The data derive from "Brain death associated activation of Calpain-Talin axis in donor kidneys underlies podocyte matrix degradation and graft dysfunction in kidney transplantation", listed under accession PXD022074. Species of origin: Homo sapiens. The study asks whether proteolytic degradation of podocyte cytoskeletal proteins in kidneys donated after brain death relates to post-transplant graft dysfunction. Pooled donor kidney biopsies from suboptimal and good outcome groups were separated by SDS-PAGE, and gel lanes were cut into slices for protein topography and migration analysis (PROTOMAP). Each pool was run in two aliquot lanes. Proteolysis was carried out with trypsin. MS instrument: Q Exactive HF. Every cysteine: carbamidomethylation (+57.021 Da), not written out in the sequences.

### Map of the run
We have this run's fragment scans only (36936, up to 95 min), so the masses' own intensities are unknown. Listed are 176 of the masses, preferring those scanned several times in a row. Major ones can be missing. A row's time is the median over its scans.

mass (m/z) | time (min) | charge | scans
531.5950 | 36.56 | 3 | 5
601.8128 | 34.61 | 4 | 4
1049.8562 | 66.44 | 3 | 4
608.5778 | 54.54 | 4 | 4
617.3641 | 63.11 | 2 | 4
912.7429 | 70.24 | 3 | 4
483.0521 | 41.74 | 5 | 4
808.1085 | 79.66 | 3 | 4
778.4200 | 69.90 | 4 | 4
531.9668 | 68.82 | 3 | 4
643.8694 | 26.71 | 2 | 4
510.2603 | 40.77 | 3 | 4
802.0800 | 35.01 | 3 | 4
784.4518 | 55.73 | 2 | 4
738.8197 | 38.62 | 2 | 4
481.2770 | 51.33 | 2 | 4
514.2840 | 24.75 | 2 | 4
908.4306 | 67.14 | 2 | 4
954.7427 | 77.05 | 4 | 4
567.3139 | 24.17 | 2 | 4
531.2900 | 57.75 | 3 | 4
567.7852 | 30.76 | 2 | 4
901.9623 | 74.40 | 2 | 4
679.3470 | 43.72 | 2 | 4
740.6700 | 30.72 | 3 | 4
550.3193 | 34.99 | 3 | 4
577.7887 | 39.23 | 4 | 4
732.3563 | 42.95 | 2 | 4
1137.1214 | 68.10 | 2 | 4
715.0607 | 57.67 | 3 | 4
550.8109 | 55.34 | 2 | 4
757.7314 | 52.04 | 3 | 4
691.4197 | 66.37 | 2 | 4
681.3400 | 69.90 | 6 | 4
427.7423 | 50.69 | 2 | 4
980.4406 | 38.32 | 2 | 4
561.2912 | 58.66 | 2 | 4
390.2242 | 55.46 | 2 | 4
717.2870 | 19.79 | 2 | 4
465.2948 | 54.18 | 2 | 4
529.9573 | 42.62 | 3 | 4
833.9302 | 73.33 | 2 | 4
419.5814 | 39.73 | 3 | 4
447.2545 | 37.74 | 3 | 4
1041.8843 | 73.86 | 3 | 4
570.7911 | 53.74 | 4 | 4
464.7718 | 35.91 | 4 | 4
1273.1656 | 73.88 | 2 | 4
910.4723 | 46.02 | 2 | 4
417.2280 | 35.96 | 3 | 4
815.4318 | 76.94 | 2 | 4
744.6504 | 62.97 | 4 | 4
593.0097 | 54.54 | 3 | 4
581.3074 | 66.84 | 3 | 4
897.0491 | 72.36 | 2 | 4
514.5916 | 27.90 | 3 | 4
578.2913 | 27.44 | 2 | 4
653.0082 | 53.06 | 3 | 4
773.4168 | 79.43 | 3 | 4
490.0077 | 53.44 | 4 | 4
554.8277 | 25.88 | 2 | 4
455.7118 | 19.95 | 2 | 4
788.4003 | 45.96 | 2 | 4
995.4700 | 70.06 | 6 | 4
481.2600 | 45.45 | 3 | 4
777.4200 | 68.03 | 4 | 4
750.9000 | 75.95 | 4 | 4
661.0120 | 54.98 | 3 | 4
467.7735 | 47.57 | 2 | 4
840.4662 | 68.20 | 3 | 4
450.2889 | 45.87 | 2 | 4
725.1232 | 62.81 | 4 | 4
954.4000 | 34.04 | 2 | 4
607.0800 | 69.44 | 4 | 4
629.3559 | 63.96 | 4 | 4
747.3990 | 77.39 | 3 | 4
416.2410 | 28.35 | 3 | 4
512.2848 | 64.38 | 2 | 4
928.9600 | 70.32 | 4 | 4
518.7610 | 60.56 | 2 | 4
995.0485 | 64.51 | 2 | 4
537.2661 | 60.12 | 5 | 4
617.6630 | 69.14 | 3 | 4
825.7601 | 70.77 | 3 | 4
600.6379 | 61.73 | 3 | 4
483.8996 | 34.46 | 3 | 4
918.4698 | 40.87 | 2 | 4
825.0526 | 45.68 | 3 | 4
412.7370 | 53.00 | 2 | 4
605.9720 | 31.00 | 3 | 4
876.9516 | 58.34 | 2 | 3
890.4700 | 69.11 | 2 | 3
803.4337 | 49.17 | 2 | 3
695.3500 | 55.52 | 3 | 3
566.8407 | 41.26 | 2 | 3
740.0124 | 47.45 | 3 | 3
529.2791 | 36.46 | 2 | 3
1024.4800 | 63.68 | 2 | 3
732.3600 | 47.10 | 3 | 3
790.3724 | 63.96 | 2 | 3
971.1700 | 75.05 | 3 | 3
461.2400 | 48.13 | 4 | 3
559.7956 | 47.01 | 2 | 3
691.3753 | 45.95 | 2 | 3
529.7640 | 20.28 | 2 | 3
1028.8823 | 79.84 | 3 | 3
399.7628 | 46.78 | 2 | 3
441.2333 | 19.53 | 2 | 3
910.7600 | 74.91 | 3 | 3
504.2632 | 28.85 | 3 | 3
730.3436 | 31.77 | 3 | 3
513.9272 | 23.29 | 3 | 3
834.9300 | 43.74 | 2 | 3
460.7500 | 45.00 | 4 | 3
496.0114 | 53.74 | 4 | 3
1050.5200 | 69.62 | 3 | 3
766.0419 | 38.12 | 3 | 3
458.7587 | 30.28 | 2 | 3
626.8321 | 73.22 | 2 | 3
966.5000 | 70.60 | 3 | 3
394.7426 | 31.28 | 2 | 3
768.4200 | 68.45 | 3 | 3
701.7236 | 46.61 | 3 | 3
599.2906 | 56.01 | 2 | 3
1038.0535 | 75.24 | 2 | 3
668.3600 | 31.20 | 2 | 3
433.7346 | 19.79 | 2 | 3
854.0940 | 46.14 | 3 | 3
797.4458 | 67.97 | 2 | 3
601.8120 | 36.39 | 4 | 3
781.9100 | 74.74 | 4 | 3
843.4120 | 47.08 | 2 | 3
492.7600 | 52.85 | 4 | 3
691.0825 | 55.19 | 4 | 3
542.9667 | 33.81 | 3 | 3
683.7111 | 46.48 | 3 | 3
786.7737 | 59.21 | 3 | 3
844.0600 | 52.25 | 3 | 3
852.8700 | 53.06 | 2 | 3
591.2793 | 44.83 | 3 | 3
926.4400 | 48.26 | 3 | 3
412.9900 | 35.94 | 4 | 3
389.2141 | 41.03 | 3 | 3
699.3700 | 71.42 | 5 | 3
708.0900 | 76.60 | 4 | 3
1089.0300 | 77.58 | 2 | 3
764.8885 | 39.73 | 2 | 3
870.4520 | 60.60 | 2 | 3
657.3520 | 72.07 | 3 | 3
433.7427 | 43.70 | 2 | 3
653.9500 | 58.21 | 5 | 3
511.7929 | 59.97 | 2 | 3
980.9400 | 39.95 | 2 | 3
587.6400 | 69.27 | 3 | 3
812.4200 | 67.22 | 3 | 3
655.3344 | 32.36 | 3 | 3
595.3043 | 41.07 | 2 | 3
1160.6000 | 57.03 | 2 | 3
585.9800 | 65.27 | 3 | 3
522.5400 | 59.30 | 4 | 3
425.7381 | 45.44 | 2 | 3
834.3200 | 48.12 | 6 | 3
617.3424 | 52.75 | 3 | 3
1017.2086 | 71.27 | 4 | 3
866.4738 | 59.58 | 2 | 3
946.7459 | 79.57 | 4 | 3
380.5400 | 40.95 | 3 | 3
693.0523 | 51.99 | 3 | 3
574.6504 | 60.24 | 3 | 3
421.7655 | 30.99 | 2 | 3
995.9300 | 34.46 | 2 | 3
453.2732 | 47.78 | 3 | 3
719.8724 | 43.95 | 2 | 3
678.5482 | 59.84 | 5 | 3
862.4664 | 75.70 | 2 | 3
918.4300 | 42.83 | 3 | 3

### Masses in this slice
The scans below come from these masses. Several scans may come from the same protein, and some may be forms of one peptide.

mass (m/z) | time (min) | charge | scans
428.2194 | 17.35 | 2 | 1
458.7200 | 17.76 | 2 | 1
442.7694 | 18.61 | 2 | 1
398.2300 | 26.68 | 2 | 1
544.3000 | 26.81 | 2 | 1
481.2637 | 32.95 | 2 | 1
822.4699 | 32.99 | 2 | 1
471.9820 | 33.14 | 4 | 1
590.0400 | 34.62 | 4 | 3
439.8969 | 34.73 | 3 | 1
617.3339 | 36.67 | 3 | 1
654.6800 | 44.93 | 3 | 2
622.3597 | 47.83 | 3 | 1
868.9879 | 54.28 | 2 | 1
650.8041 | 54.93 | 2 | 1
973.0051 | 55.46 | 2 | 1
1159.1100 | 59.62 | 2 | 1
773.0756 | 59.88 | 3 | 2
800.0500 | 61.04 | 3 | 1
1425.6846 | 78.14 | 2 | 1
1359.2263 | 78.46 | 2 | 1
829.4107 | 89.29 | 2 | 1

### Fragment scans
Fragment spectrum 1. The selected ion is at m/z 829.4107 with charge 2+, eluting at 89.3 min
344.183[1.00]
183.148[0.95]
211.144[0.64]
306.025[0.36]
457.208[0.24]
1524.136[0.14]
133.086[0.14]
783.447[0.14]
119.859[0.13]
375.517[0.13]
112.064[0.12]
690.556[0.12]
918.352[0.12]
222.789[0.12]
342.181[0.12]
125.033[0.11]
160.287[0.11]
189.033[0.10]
Annotated peaks: 344.183 y3 +PID | 342.181 b2 +(ac)-LW | 457.208 b3 +D | 918.352 b7
Matches: {"(ac)-LWDVSCDLLGLPID": "outside chance"}

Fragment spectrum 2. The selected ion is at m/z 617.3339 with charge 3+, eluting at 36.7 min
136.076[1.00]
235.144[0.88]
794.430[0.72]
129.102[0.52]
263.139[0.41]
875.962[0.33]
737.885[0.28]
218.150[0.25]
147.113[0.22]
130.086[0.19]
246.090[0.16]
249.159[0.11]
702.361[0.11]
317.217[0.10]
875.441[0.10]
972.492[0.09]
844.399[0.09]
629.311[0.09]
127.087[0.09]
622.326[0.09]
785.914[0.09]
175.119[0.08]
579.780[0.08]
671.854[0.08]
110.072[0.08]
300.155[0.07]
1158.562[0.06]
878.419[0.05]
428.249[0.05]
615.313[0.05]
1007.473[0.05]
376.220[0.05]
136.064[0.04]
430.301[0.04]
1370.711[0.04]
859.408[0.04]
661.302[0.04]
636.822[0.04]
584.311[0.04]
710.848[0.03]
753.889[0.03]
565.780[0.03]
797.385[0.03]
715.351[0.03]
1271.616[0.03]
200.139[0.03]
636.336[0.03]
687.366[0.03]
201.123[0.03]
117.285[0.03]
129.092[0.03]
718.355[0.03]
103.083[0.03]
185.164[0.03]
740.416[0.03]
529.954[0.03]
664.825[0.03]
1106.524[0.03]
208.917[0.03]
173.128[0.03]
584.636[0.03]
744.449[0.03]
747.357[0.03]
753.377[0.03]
Annotated peaks: 147.113 y1 +K | 218.150 y2 +A | 317.217 y3 +V | 430.301 y4 +L | 702.361 y12^2 | 737.885 y13^2 +A | 794.430 y14^2 +L | 529.954 y14^3 | 875.962 y15^2 +Y | 584.311 y15^3 | 263.139 b2 +VY | 376.220 b3 +L | 878.419 b7 | 1106.524 b9 +VE | 710.848 b12^2 +KGE | 129.102 y1-18 | 130.086 y1-17 | 200.139 y2-18 | 201.123 y2-17 | 428.249 y8-18^2 | 785.914 y14-17^2 | 235.144 a2 | 300.155 int(GEL) | 136.076 immonium Y
Matches: {"VYLACRDVEKGELVAK": "secure"}

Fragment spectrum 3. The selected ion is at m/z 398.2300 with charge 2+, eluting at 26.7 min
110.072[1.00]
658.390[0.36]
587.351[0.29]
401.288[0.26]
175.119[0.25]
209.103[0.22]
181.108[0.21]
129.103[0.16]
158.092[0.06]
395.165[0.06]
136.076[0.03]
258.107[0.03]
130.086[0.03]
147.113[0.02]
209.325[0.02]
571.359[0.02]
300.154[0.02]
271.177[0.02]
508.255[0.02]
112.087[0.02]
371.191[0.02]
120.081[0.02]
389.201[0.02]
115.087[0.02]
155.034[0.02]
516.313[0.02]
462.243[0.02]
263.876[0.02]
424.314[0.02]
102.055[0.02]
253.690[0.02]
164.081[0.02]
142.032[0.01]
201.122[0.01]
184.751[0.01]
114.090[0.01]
Annotated peaks: 175.119 y1 +R | 401.288 y3 +LL | 516.313 y4 +D | 587.351 y5 +A | 658.390 y6 +A | 209.103 b2 +HA | 395.165 b4 +AD | 508.255 b5 +L | 158.092 y1-17 | 271.177 y2-17 | 181.108 a2 | 258.107 int(AAD) | 300.154 int(ADL) | 371.191 int(AADL) | 110.072 immonium H | 112.087 immonium R-17
Matches: {"HAADLLR": "probable"}

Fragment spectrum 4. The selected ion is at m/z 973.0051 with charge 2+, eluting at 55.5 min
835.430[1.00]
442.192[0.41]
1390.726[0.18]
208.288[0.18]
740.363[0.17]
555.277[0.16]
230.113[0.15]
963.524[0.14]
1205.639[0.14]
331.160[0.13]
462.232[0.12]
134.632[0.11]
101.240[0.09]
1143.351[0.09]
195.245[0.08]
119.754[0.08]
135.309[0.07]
Annotated peaks: 462.232 y4 | 835.430 y7 +PYI | 963.524 y8 +K | 1205.639 y10 +EL | 1390.726 y12 +NA | 442.192 b4 | 555.277 b5 +I | 740.363 b7 +NA | 230.113 int(TQ) | 331.160 int(TTQ)
Matches: {"(pyro)-QTTQINAELKPYITEGR": "probable"}

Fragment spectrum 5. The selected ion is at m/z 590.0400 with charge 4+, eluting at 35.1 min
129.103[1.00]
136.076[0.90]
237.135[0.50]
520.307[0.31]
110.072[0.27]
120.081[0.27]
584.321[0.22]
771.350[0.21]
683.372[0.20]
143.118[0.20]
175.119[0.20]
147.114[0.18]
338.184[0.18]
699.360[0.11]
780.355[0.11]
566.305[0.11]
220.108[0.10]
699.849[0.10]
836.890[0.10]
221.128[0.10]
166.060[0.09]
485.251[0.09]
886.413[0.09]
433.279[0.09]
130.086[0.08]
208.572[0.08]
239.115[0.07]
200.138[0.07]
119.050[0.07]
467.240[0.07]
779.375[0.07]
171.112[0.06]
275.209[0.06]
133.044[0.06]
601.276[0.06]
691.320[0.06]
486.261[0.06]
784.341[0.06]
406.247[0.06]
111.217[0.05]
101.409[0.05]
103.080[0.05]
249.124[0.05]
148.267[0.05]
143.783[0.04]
Annotated peaks: 147.114 y1 +K | 275.209 y2 +K | 433.279 y4 +SA | 520.307 y5 +S | 683.372 y6 +Y | 699.360 y12^2 | 779.375 y13^2 +C | 886.413 y15^2 +VD | 237.135 b2 +VH | 338.184 b3 +T | 485.251 b4 +F | 584.321 b5 +V | 780.355 b13^2 | 836.890 b14^2 +I | 129.103 y1-18 | 130.086 y1-17 | 467.240 b4-18 | 566.305 b5-18 | 771.350 b13-18^2 | 221.128 int(TF-28) | 239.115 int(HT) | 249.124 int(TF) | 110.072 immonium H | 120.081 immonium F | 133.044 immonium C(cam) | 136.076 immonium Y
Matches: {"VHTFVVDCSNREDIYSSAKK selected as M+2": "secure"}

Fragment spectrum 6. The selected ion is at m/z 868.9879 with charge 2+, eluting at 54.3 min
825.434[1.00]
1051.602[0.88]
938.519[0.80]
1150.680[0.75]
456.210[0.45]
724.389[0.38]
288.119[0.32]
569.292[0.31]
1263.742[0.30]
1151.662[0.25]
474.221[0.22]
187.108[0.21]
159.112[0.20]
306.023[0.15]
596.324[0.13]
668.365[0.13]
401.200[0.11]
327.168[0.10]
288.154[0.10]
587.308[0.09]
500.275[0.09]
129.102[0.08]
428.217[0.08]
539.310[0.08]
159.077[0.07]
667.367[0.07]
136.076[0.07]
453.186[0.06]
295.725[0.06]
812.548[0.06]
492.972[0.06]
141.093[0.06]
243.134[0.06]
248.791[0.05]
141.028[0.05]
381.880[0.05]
Annotated peaks: 539.310 y5 | 596.324 y6 +G | 667.367 y7 +A | 724.389 y8 +G | 825.434 y9 +T | 938.519 y10 +I | 1051.602 y11 +L | 1150.680 y12 +V | 1263.742 y13 +I | 187.108 b2 +SV | 288.154 b3 +T | 474.221 b5 +GE | 587.308 b6 +I | 668.365 b14^2 | 327.168 b4-18 | 456.210 b5-18 | 569.292 b6-18 | 159.112 a2 | 159.077 int(TG) | 243.134 int(EI) | 288.119 int(TGE)
Matches: {"SVTGEIVLITGAGHGIGR": "secure"}

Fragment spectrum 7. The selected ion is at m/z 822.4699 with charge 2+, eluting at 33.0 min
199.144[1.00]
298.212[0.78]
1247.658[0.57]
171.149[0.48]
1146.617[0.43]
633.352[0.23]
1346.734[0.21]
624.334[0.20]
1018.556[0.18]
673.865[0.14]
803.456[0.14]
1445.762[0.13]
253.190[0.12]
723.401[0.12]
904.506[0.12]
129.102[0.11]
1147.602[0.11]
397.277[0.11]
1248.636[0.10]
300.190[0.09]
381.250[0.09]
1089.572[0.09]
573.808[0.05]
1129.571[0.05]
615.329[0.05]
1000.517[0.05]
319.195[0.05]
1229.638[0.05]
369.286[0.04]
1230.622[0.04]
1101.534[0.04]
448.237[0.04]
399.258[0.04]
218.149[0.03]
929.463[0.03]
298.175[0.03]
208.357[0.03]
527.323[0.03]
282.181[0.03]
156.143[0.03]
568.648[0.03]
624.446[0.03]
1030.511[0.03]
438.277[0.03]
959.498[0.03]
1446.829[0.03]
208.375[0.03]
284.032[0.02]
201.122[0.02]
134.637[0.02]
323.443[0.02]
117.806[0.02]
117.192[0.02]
Annotated peaks: 218.149 y2 +AK | 319.195 y3 +T | 448.237 y4 +E | 633.352 y6 +GK | 803.456 y8 +GI | 904.506 y9 +T | 1018.556 y10 +N | 1089.572 y11 +A | 1146.617 y12 +G | 573.808 y12^2 | 1247.658 y13 +T | 624.334 y13^2 | 1346.734 y14 +V | 673.865 y14^2 | 723.401 y15^2 +V | 199.144 b2 +VV | 298.212 b3 +V | 397.277 b4 +V | 129.102 y1-18 | 201.122 y2-17 | 1129.571 y12-17 | 1229.638 y13-18 | 1230.622 y13-17 | 615.329 y13-18^2 | 171.149 a2 | 369.286 a4 | 282.181 int(VVT-18) | 300.190 int(VVT) | 399.258 int(VVVT)
Matches: {"VVVVTGANTGIGKETAK": "secure"}

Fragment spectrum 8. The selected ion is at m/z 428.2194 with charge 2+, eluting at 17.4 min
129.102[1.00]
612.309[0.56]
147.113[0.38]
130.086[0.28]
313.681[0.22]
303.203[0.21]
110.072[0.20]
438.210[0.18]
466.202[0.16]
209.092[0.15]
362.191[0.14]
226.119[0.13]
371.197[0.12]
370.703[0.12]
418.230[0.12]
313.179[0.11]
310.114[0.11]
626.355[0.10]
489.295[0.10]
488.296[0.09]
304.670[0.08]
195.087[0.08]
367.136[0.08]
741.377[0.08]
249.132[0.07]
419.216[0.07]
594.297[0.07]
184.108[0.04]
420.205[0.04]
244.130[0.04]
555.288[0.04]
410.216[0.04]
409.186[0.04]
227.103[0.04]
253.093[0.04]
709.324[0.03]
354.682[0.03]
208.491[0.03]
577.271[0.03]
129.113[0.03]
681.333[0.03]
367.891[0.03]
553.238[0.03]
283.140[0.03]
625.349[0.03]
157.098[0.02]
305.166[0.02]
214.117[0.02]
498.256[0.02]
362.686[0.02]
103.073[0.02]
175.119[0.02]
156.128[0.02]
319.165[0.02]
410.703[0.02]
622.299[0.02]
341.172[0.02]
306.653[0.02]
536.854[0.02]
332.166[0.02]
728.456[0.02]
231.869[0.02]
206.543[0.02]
Annotated peaks: 147.113 y1 +K | 303.203 y3 +GV | 418.230 y4 +D | 555.288 y5 +H | 612.309 y6 +G | 370.703 y7^2 +K | 244.130 b2 +DK | 438.210 b4 +GH | 553.238 b5 +D | 709.324 b7 +GV | 129.102 y1-18 | 130.086 y1-17 | 594.297 y6-18 | 362.191 y7-17^2 | 226.119 b2-18 | 227.103 b2-17 | 283.140 b3-18 | 410.216 a4 | 681.333 a7 | 419.216 prec-18^2 | 157.098 int(GV) | 195.087 int(GH) | 253.093 int(HD) | 310.114 int(GHD) | 367.136 int(GHDG) | 409.186 int(HDGV) | 110.072 immonium H
Matches: {"DKGHDGVK": "secure"}

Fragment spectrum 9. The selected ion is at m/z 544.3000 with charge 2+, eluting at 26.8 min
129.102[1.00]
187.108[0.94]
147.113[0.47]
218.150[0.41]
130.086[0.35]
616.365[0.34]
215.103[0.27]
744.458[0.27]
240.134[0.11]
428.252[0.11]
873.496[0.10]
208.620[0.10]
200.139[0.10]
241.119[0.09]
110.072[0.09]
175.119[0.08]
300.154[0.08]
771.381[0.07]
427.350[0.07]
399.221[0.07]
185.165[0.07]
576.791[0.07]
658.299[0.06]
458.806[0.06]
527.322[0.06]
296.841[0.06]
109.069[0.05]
Annotated peaks: 147.113 y1 +K | 218.150 y2 +A | 616.365 y6 | 744.458 y7 +K | 873.496 y8 +E | 215.103 b2 +DV | 658.299 b6 | 771.381 b7 +L | 129.102 y1-18 | 130.086 y1-17 | 200.139 y2-18 | 428.252 y8-18^2 | 187.108 a2 | 300.154 int(GEL) | 399.221 int(GELV)
Matches: {"DVEKGELVAK": "probable"}

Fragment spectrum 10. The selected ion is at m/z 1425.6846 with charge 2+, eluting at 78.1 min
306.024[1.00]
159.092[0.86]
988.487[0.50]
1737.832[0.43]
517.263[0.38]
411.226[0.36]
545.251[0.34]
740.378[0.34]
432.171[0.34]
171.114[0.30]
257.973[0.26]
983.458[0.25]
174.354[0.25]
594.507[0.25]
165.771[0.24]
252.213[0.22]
Annotated peaks: 411.226 y3 +TYK | 740.378 y6 +SLE | 988.487 y8 +FT | 1737.832 y15 | 432.171 b4 | 545.251 b5 +L | 983.458 b10-17 | 171.114 int(GL) | 159.092 immonium W
Matches: {"GMWGLVNNAGISTFGEVEFTSLETYK": "uncertain"}

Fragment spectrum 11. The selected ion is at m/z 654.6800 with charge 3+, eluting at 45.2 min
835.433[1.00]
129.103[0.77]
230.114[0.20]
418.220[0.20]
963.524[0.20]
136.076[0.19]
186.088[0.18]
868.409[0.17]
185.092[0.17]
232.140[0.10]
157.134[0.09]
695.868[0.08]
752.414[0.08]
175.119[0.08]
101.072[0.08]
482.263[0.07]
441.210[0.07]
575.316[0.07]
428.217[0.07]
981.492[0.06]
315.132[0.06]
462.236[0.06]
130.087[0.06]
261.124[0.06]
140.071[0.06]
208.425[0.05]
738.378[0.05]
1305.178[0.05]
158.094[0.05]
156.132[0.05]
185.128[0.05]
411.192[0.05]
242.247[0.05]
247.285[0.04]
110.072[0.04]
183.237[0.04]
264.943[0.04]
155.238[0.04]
Against scan 4, this peptide measures about 17.02 Da heavier. Shared peaks include that scan's y4, y7 and y8.
Annotated peaks: 175.119 y1 +R | 232.140 y2 +G | 462.236 y4 +TE | 575.316 y5 +I | 738.378 y6 +Y | 835.433 y7 +P | 418.220 y7^2 | 963.524 y8 +K | 482.263 y8^2 | 695.868 y12^2 | 752.414 y13^2 +I | 230.114 b2 +QT | 158.094 y1-17 | 441.210 b4-18 | 868.409 b8-18 | 981.492 b9-18 | 101.072 a1 | 186.088 int(NA) | 261.124 int(PY) | 315.132 int(NAE) | 428.217 int(INAE) | 136.076 immonium Y
Matches: {"QTTQINAELKPYITEGR": "secure"}

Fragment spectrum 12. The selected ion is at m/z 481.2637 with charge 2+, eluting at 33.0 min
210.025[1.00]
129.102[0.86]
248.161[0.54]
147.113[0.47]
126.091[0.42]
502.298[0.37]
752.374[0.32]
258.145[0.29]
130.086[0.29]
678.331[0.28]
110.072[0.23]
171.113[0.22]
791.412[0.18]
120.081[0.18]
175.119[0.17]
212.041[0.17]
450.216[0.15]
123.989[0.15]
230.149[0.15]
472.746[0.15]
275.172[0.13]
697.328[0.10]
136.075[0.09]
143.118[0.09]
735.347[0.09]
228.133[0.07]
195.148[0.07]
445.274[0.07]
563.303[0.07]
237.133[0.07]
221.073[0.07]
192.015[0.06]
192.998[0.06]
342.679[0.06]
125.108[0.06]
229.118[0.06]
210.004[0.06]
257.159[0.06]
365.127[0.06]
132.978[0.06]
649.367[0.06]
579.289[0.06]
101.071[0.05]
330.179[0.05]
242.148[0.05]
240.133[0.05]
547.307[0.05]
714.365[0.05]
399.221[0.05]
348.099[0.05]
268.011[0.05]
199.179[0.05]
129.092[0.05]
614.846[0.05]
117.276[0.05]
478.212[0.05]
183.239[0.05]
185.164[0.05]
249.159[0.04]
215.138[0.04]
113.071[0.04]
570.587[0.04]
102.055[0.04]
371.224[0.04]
Annotated peaks: 147.113 y1 +K | 248.161 y2 +T | 450.216 y4 +SD | 563.303 y5 +L | 678.331 y6 +D | 791.412 y7 +L | 171.113 b1 +(ac)-K | 399.221 b3 +LD | 714.365 b6 +LSD | 129.102 y1-18 | 130.086 y1-17 | 230.149 y2-18 | 143.118 a1 | 371.224 a3 | 472.746 prec-17^2
Matches: {"(ac)-KLDLSDTK": "probable"}

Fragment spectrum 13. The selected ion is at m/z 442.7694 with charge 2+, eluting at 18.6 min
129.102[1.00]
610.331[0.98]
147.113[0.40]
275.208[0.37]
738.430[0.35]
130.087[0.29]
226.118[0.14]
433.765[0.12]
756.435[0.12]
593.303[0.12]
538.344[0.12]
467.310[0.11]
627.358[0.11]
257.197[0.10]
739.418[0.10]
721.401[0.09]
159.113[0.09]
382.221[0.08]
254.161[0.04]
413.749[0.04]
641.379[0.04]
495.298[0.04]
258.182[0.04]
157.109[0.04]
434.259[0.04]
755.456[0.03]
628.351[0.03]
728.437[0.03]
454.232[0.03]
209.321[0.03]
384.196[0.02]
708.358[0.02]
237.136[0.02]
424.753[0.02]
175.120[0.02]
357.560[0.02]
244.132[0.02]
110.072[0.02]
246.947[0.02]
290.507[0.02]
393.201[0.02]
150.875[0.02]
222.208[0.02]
Annotated peaks: 147.113 y1 +K | 275.208 y2 +K | 728.437 y6 | 254.161 b2 +RP | 382.221 b3 +Q | 610.331 b5 +ID | 738.430 b6 +K | 129.102 y1-18 | 130.087 y1-17 | 257.197 y2-18 | 258.182 y2-17 | 237.136 b2-17 | 593.303 b5-17 | 721.401 b6-17 | 433.765 prec-18^2 | 434.259 prec-17^2 | 226.118 int(PQ) | 244.132 int(DK) | 454.232 int(PQID)
Matches: {"RPQIDKK": "secure"}

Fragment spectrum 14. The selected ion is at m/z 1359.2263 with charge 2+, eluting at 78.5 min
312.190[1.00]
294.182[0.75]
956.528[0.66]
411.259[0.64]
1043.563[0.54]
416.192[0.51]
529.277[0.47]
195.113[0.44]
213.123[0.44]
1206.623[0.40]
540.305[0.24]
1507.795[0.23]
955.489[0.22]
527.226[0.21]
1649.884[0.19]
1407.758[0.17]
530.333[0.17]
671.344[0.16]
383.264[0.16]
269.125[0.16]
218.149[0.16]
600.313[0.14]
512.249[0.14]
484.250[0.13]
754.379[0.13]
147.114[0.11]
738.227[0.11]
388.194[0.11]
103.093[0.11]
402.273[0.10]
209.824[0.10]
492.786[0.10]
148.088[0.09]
Annotated peaks: 147.114 y1 +K | 218.149 y2 +A | 402.273 y4 +AI | 530.333 y5 +Q | 956.528 y9 | 1043.563 y10 +S | 1206.623 y11 +Y | 1507.795 y14 +TSL | 1649.884 y16 +AA | 213.123 b2 +(+26)-VS | 312.190 b3 +V | 411.259 b4 +V | 540.305 b5 +E | 955.489 b9 | 195.113 b2-18 | 294.182 b3-18 | 383.264 a4 | 269.125 int(PGN) | 416.192 int(PGNF) | 529.277 int(PGNFI) | 600.313 int(PGNFIA)
Matches: {"(+26)-VSVVEPGNFIAATSLYSPESIQAIAK": "probable"}

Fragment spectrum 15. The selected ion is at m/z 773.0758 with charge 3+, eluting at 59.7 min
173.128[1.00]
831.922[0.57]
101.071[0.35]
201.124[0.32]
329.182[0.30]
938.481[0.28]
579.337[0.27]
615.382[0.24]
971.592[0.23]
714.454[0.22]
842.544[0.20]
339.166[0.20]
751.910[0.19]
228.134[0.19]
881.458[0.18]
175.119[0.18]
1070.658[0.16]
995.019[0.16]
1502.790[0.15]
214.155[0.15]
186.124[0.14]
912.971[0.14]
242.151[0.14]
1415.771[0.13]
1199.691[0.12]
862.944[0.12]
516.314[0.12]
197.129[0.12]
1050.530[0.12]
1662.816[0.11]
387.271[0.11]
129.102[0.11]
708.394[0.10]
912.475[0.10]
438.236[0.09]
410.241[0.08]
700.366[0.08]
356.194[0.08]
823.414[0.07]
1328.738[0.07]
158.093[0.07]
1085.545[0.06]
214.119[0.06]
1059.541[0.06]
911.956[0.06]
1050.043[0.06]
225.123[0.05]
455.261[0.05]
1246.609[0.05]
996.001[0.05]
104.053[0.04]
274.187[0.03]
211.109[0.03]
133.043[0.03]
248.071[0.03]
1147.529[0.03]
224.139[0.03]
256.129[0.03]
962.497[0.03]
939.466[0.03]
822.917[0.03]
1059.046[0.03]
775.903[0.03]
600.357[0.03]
Annotated peaks: 175.119 y1 +R | 274.187 y2 +V | 387.271 y3 +I | 516.314 y4 +E | 615.382 y5 +V | 714.454 y6 +V | 842.544 y7 +K | 971.592 y8 +E | 1070.658 y9 +V | 1199.691 y10 +E | 600.357 y10^2 | 1328.738 y11 +E | 1415.771 y12 +S | 708.394 y12^2 | 1502.790 y13 +S | 751.910 y13^2 | 1662.816 y14 +C | 831.922 y14^2 | 881.458 y15^2 +V | 938.481 y16^2 +N | 995.019 y17^2 +L | 1059.046 y18^2 +Q | 201.124 b2 +TV | 329.182 b3 +Q | 158.093 y1-17 | 822.917 y14-18^2 | 823.414 y14-17^2 | 1050.043 y18-18^2 | 1050.530 y18-17^2 | 173.128 a2 | 186.124 int(NV-28) | 214.119 int(NV) | 214.155 int(QL-28) | 228.134 int(VQ) | 242.151 int(QL) | 248.071 int(CS) | 356.194 int(QLN) | 455.261 int(VQLN) | 101.071 immonium Q | 133.043 immonium C(cam) | 1059.541 y18^2+i
Matches: {"TVQLNVCSSEEVEKVVEIVR": "secure"}

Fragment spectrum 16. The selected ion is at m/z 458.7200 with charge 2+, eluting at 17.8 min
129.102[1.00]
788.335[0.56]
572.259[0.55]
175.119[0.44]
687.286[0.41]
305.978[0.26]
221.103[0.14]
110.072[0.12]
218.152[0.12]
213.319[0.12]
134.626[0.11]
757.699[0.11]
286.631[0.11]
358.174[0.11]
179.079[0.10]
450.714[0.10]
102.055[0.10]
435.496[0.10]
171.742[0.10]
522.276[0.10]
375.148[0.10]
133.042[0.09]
Annotated peaks: 175.119 y1 +R | 572.259 y4 +HME | 286.631 y4^2 | 687.286 y5 +D | 788.335 y6 +T | 102.055 immonium E | 110.072 immonium H
Matches: {"KTDHMER": "secure"}

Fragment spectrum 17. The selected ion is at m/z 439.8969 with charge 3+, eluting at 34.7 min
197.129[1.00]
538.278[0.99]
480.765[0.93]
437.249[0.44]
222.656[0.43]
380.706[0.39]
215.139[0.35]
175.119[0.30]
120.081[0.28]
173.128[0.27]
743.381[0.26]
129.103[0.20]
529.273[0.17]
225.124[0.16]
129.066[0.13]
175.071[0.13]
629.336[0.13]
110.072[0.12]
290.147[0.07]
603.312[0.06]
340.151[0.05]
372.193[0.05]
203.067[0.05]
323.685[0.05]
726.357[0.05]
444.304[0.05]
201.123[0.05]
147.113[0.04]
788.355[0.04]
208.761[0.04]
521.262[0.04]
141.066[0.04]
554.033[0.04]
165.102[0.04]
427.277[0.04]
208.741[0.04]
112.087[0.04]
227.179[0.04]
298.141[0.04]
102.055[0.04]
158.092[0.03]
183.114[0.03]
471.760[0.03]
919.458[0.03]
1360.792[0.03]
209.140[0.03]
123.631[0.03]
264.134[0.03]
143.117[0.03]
Annotated peaks: 175.119 y1 +R | 444.304 y3 +RL | 222.656 y3^2 | 323.685 y5^2 +SD | 380.706 y6^2 +N | 437.249 y7^2 +L | 480.765 y8^2 +S | 538.278 y9^2 +D | 158.092 y1-17 | 427.277 y3-17 | 629.336 y5-17 | 743.381 y6-17 | 372.193 y6-17^2 | 471.760 y8-18^2 | 529.273 y9-18^2 | 225.124 b2-18 | 340.151 b3-18 | 102.055 a1 | 215.139 a2 | 173.128 int(SL-28) | 175.071 int(DS-28) | 183.114 int(SL-18) | 201.123 int(SL) | 203.067 int(DS) | 112.087 immonium R-17
Matches: {"ELDSLNSDRLR": "secure"}

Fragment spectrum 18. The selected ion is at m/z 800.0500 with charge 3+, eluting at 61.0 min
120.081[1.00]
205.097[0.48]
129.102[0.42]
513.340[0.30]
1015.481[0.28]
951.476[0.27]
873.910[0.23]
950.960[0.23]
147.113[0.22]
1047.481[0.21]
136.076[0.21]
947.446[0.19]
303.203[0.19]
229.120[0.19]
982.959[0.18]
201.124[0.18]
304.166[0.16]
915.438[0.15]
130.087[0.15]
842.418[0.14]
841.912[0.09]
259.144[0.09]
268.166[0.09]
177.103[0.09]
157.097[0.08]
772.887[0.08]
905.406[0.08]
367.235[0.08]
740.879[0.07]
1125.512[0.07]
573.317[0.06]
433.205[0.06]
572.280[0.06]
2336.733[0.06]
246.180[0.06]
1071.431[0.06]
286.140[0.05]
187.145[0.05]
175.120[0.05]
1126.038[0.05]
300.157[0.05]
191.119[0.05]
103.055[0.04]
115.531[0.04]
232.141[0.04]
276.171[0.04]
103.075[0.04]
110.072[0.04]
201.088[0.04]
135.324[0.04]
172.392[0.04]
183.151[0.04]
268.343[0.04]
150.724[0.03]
Annotated peaks: 147.113 y1 +K | 246.180 y2 +V | 303.203 y3 +G | 513.340 y5 +PL | 772.887 y12^2 | 873.910 y14^2 +SD | 947.446 y15^2 +F | 982.959 y16^2 +A | 1047.481 y17^2 +E | 205.097 b2 +FG | 304.166 b3 +V | 433.205 b4 +E | 129.102 y1-18 | 130.087 y1-17 | 740.879 y12-64^2 | 841.912 y14-64^2 | 950.960 y16-64^2 | 1015.481 y17-64^2 | 177.103 a2 | 276.171 a3 | 157.097 int(GV) | 201.088 int(EA) | 201.124 int(VE-28) | 229.120 int(VE) | 268.166 int(PLG) | 286.140 int(GVE) | 300.157 int(VEA) | 367.235 int(PLGV) | 120.081 immonium F | 136.076 immonium Y | 842.418 y14-64^2+i
Matches: {"FGVEAFSDCLRYEM(ox)YPLGVK selected as M+1": "secure"}

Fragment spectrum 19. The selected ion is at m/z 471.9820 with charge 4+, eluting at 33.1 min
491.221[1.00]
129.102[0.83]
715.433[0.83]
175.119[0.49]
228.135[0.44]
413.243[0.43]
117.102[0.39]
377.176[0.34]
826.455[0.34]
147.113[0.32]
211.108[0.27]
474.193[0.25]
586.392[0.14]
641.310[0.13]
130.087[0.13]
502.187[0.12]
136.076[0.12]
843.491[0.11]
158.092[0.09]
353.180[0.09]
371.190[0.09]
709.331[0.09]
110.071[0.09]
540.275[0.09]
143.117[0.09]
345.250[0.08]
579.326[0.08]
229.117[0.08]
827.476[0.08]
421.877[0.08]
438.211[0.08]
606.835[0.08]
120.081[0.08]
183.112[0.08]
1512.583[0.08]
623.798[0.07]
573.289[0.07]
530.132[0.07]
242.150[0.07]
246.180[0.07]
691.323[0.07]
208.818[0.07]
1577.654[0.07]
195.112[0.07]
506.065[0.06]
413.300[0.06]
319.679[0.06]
Annotated peaks: 175.119 y1 +R | 377.176 y3 +SD | 491.221 y4 +N | 691.323 y6 +SL | 438.211 b4 | 709.331 b7 +DGV | 540.275 b10^2 +KEL | 641.310 b12^2 +DS | 158.092 y1-17 | 474.193 y4-17 | 110.071 immonium H
Matches: {"DKGHDGVKELDSLNSDR": "secure"}
Probable co-eluting peptide: VQEIQVVK, charge 2, m/z 471.78; its peaks: 147.113 y1 | 228.135 b2 | 246.180 y2 | 345.250 y3 | 586.392 y5 | 715.433 y6 | 843.491 y7

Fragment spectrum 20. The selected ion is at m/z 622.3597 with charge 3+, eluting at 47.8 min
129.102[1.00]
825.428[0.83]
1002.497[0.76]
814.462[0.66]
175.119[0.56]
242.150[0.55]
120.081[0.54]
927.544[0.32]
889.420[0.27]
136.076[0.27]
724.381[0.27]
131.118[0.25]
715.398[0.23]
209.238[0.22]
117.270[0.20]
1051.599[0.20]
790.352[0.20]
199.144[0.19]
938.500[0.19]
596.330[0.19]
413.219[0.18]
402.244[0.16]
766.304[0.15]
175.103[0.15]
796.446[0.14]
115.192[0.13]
Against scan 6, the neutral mass is about 128.10 Da heavier. Recurring here: that scan's y6, y8, y9, y10 and y11. Shifted by that mass: scan 6's b6 to 715.398 (b7 here).
Annotated peaks: 175.119 y1 +R | 402.244 y4 +GIG | 596.330 y6 +GH | 724.381 y8 +GA | 825.428 y9 +T | 413.219 y9^2 | 938.500 y10 +I | 1051.599 y11 +L | 715.398 b7 | 814.462 b8 +V | 927.544 b9 +L | 796.446 b8-18
Matches: {"KSVTGEIVLITGAGHGIGR": "probable"}

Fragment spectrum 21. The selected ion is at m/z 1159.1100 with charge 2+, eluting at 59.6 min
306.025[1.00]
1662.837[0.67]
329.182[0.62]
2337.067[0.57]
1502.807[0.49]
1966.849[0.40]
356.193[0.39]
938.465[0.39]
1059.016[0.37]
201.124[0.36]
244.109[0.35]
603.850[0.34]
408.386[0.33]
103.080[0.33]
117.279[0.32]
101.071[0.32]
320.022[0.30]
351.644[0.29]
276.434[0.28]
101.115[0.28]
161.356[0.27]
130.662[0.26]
Same neutral mass as scan 15, at another charge and at about the same time. Shared peaks include scan 15's b2, b3, y13 and y14.
Annotated peaks: 1502.807 y13 | 1662.837 y14 +C | 201.124 b2 +TV | 329.182 b3 +Q | 356.193 int(QLN) | 101.071 immonium Q
Matches: {"TVQLNVCSSEEVEKVVEIVR": "probable"}

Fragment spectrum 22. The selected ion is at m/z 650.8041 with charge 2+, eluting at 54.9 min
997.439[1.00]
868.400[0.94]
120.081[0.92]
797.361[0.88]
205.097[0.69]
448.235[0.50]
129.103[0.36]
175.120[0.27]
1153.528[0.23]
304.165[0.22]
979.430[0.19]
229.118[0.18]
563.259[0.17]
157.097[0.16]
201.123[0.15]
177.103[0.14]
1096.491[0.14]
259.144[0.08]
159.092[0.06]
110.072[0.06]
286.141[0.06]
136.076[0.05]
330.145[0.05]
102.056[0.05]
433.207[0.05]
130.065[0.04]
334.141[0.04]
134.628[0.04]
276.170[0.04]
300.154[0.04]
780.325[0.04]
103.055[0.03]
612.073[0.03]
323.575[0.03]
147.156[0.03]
Annotated peaks: 175.120 y1 +R | 448.235 y3 +CL | 563.259 y4 +D | 797.361 y6 +FS | 868.400 y7 +A | 997.439 y8 +E | 1153.528 y10 +GV | 205.097 b2 +FG | 304.165 b3 +V | 433.207 b4 +E | 780.325 y6-17 | 979.430 y8-18 | 177.103 a2 | 276.170 a3 | 129.103 int(GV-28) | 157.097 int(GV) | 201.123 int(VE-28) | 229.118 int(VE) | 286.141 int(GVE) | 300.154 int(VEA) | 102.056 immonium E | 120.081 immonium F
Matches: {"FGVEAFSDCLR": "secure"}

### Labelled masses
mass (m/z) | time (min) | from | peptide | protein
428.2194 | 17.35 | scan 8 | DKGHDGVK | BDH1
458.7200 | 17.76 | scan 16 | KTDHMER | OXNAD1
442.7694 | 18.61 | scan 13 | RPQIDKK | TMX2
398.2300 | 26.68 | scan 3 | HAADLLR | OXNAD1
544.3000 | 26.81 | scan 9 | DVEKGELVAK | RDH11
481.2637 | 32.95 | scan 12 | (ac)-KLDLSDTK | RDH11 (or a close relative)
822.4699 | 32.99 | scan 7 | VVVVTGANTGIGKETAK | RDH11
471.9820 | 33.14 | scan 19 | DKGHDGVKELDSLNSDR | BDH1
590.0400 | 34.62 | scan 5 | VHTFVVDCSNREDIYSSAKK selected as M+2 | HSD17B11
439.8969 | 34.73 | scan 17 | ELDSLNSDRLR | BDH1
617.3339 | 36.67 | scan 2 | VYLACRDVEKGELVAK | RDH11
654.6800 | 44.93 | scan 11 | QTTQINAELKPYITEGR | OXNAD1
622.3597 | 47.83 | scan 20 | KSVTGEIVLITGAGHGIGR | HSD17B11
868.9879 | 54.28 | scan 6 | SVTGEIVLITGAGHGIGR | HSD17B11
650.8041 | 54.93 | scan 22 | FGVEAFSDCLR | BDH1
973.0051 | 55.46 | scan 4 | (pyro)-QTTQINAELKPYITEGR | OXNAD1
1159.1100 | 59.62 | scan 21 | TVQLNVCSSEEVEKVVEIVR | BDH1
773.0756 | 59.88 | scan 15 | TVQLNVCSSEEVEKVVEIVR | BDH1
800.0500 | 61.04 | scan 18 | FGVEAFSDCLRYEM(ox)YPLGVK selected as M+1 | BDH1
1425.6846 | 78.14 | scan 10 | GMWGLVNNAGISTFGEVEFTSLETYK (uncertain) | BDH1, if the peptide is right
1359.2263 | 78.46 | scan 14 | (+26)-VSVVEPGNFIAATSLYSPESIQAIAK | BDH1
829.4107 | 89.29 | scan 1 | (ac)-LWDVSCDLLGLPID (only a guess) | RDH11, if the peptide is right

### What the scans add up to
- Scans 2, 7, 9 and 12: 4 peptides of Retinol dehydrogenase 11 (RDH11, Q8TC12). These scans cover residues 43-59, 68-83 and 98-105 of its 318 residues. 1 of the peptides could also come from a close relative. Scan 1 may belong here too.
- Scans 3, 4, 11 and 16: 3 peptides of Oxidoreductase NAD-binding domain-containing protein 1 (OXNAD1, Q96HP4). These scans cover residues 47-53, 190-196 and 248-264 of its 312 residues.
- Scans 5, 6 and 20: 3 peptides of Estradiol 17-beta-dehydrogenase 11 (HSD17B11, Q8NBQ5). These scans cover residues 32-50 and 87-106 of its 300 residues.
- Scans 8, 14, 15, 17, 18, 19, 21 and 22: 7 peptides of D-beta-hydroxybutyrate dehydrogenase, mitochondrial (BDH1, Q02338). These scans cover residues 90-128 and 213-258 of its 343 residues. Scan 10 may belong here too.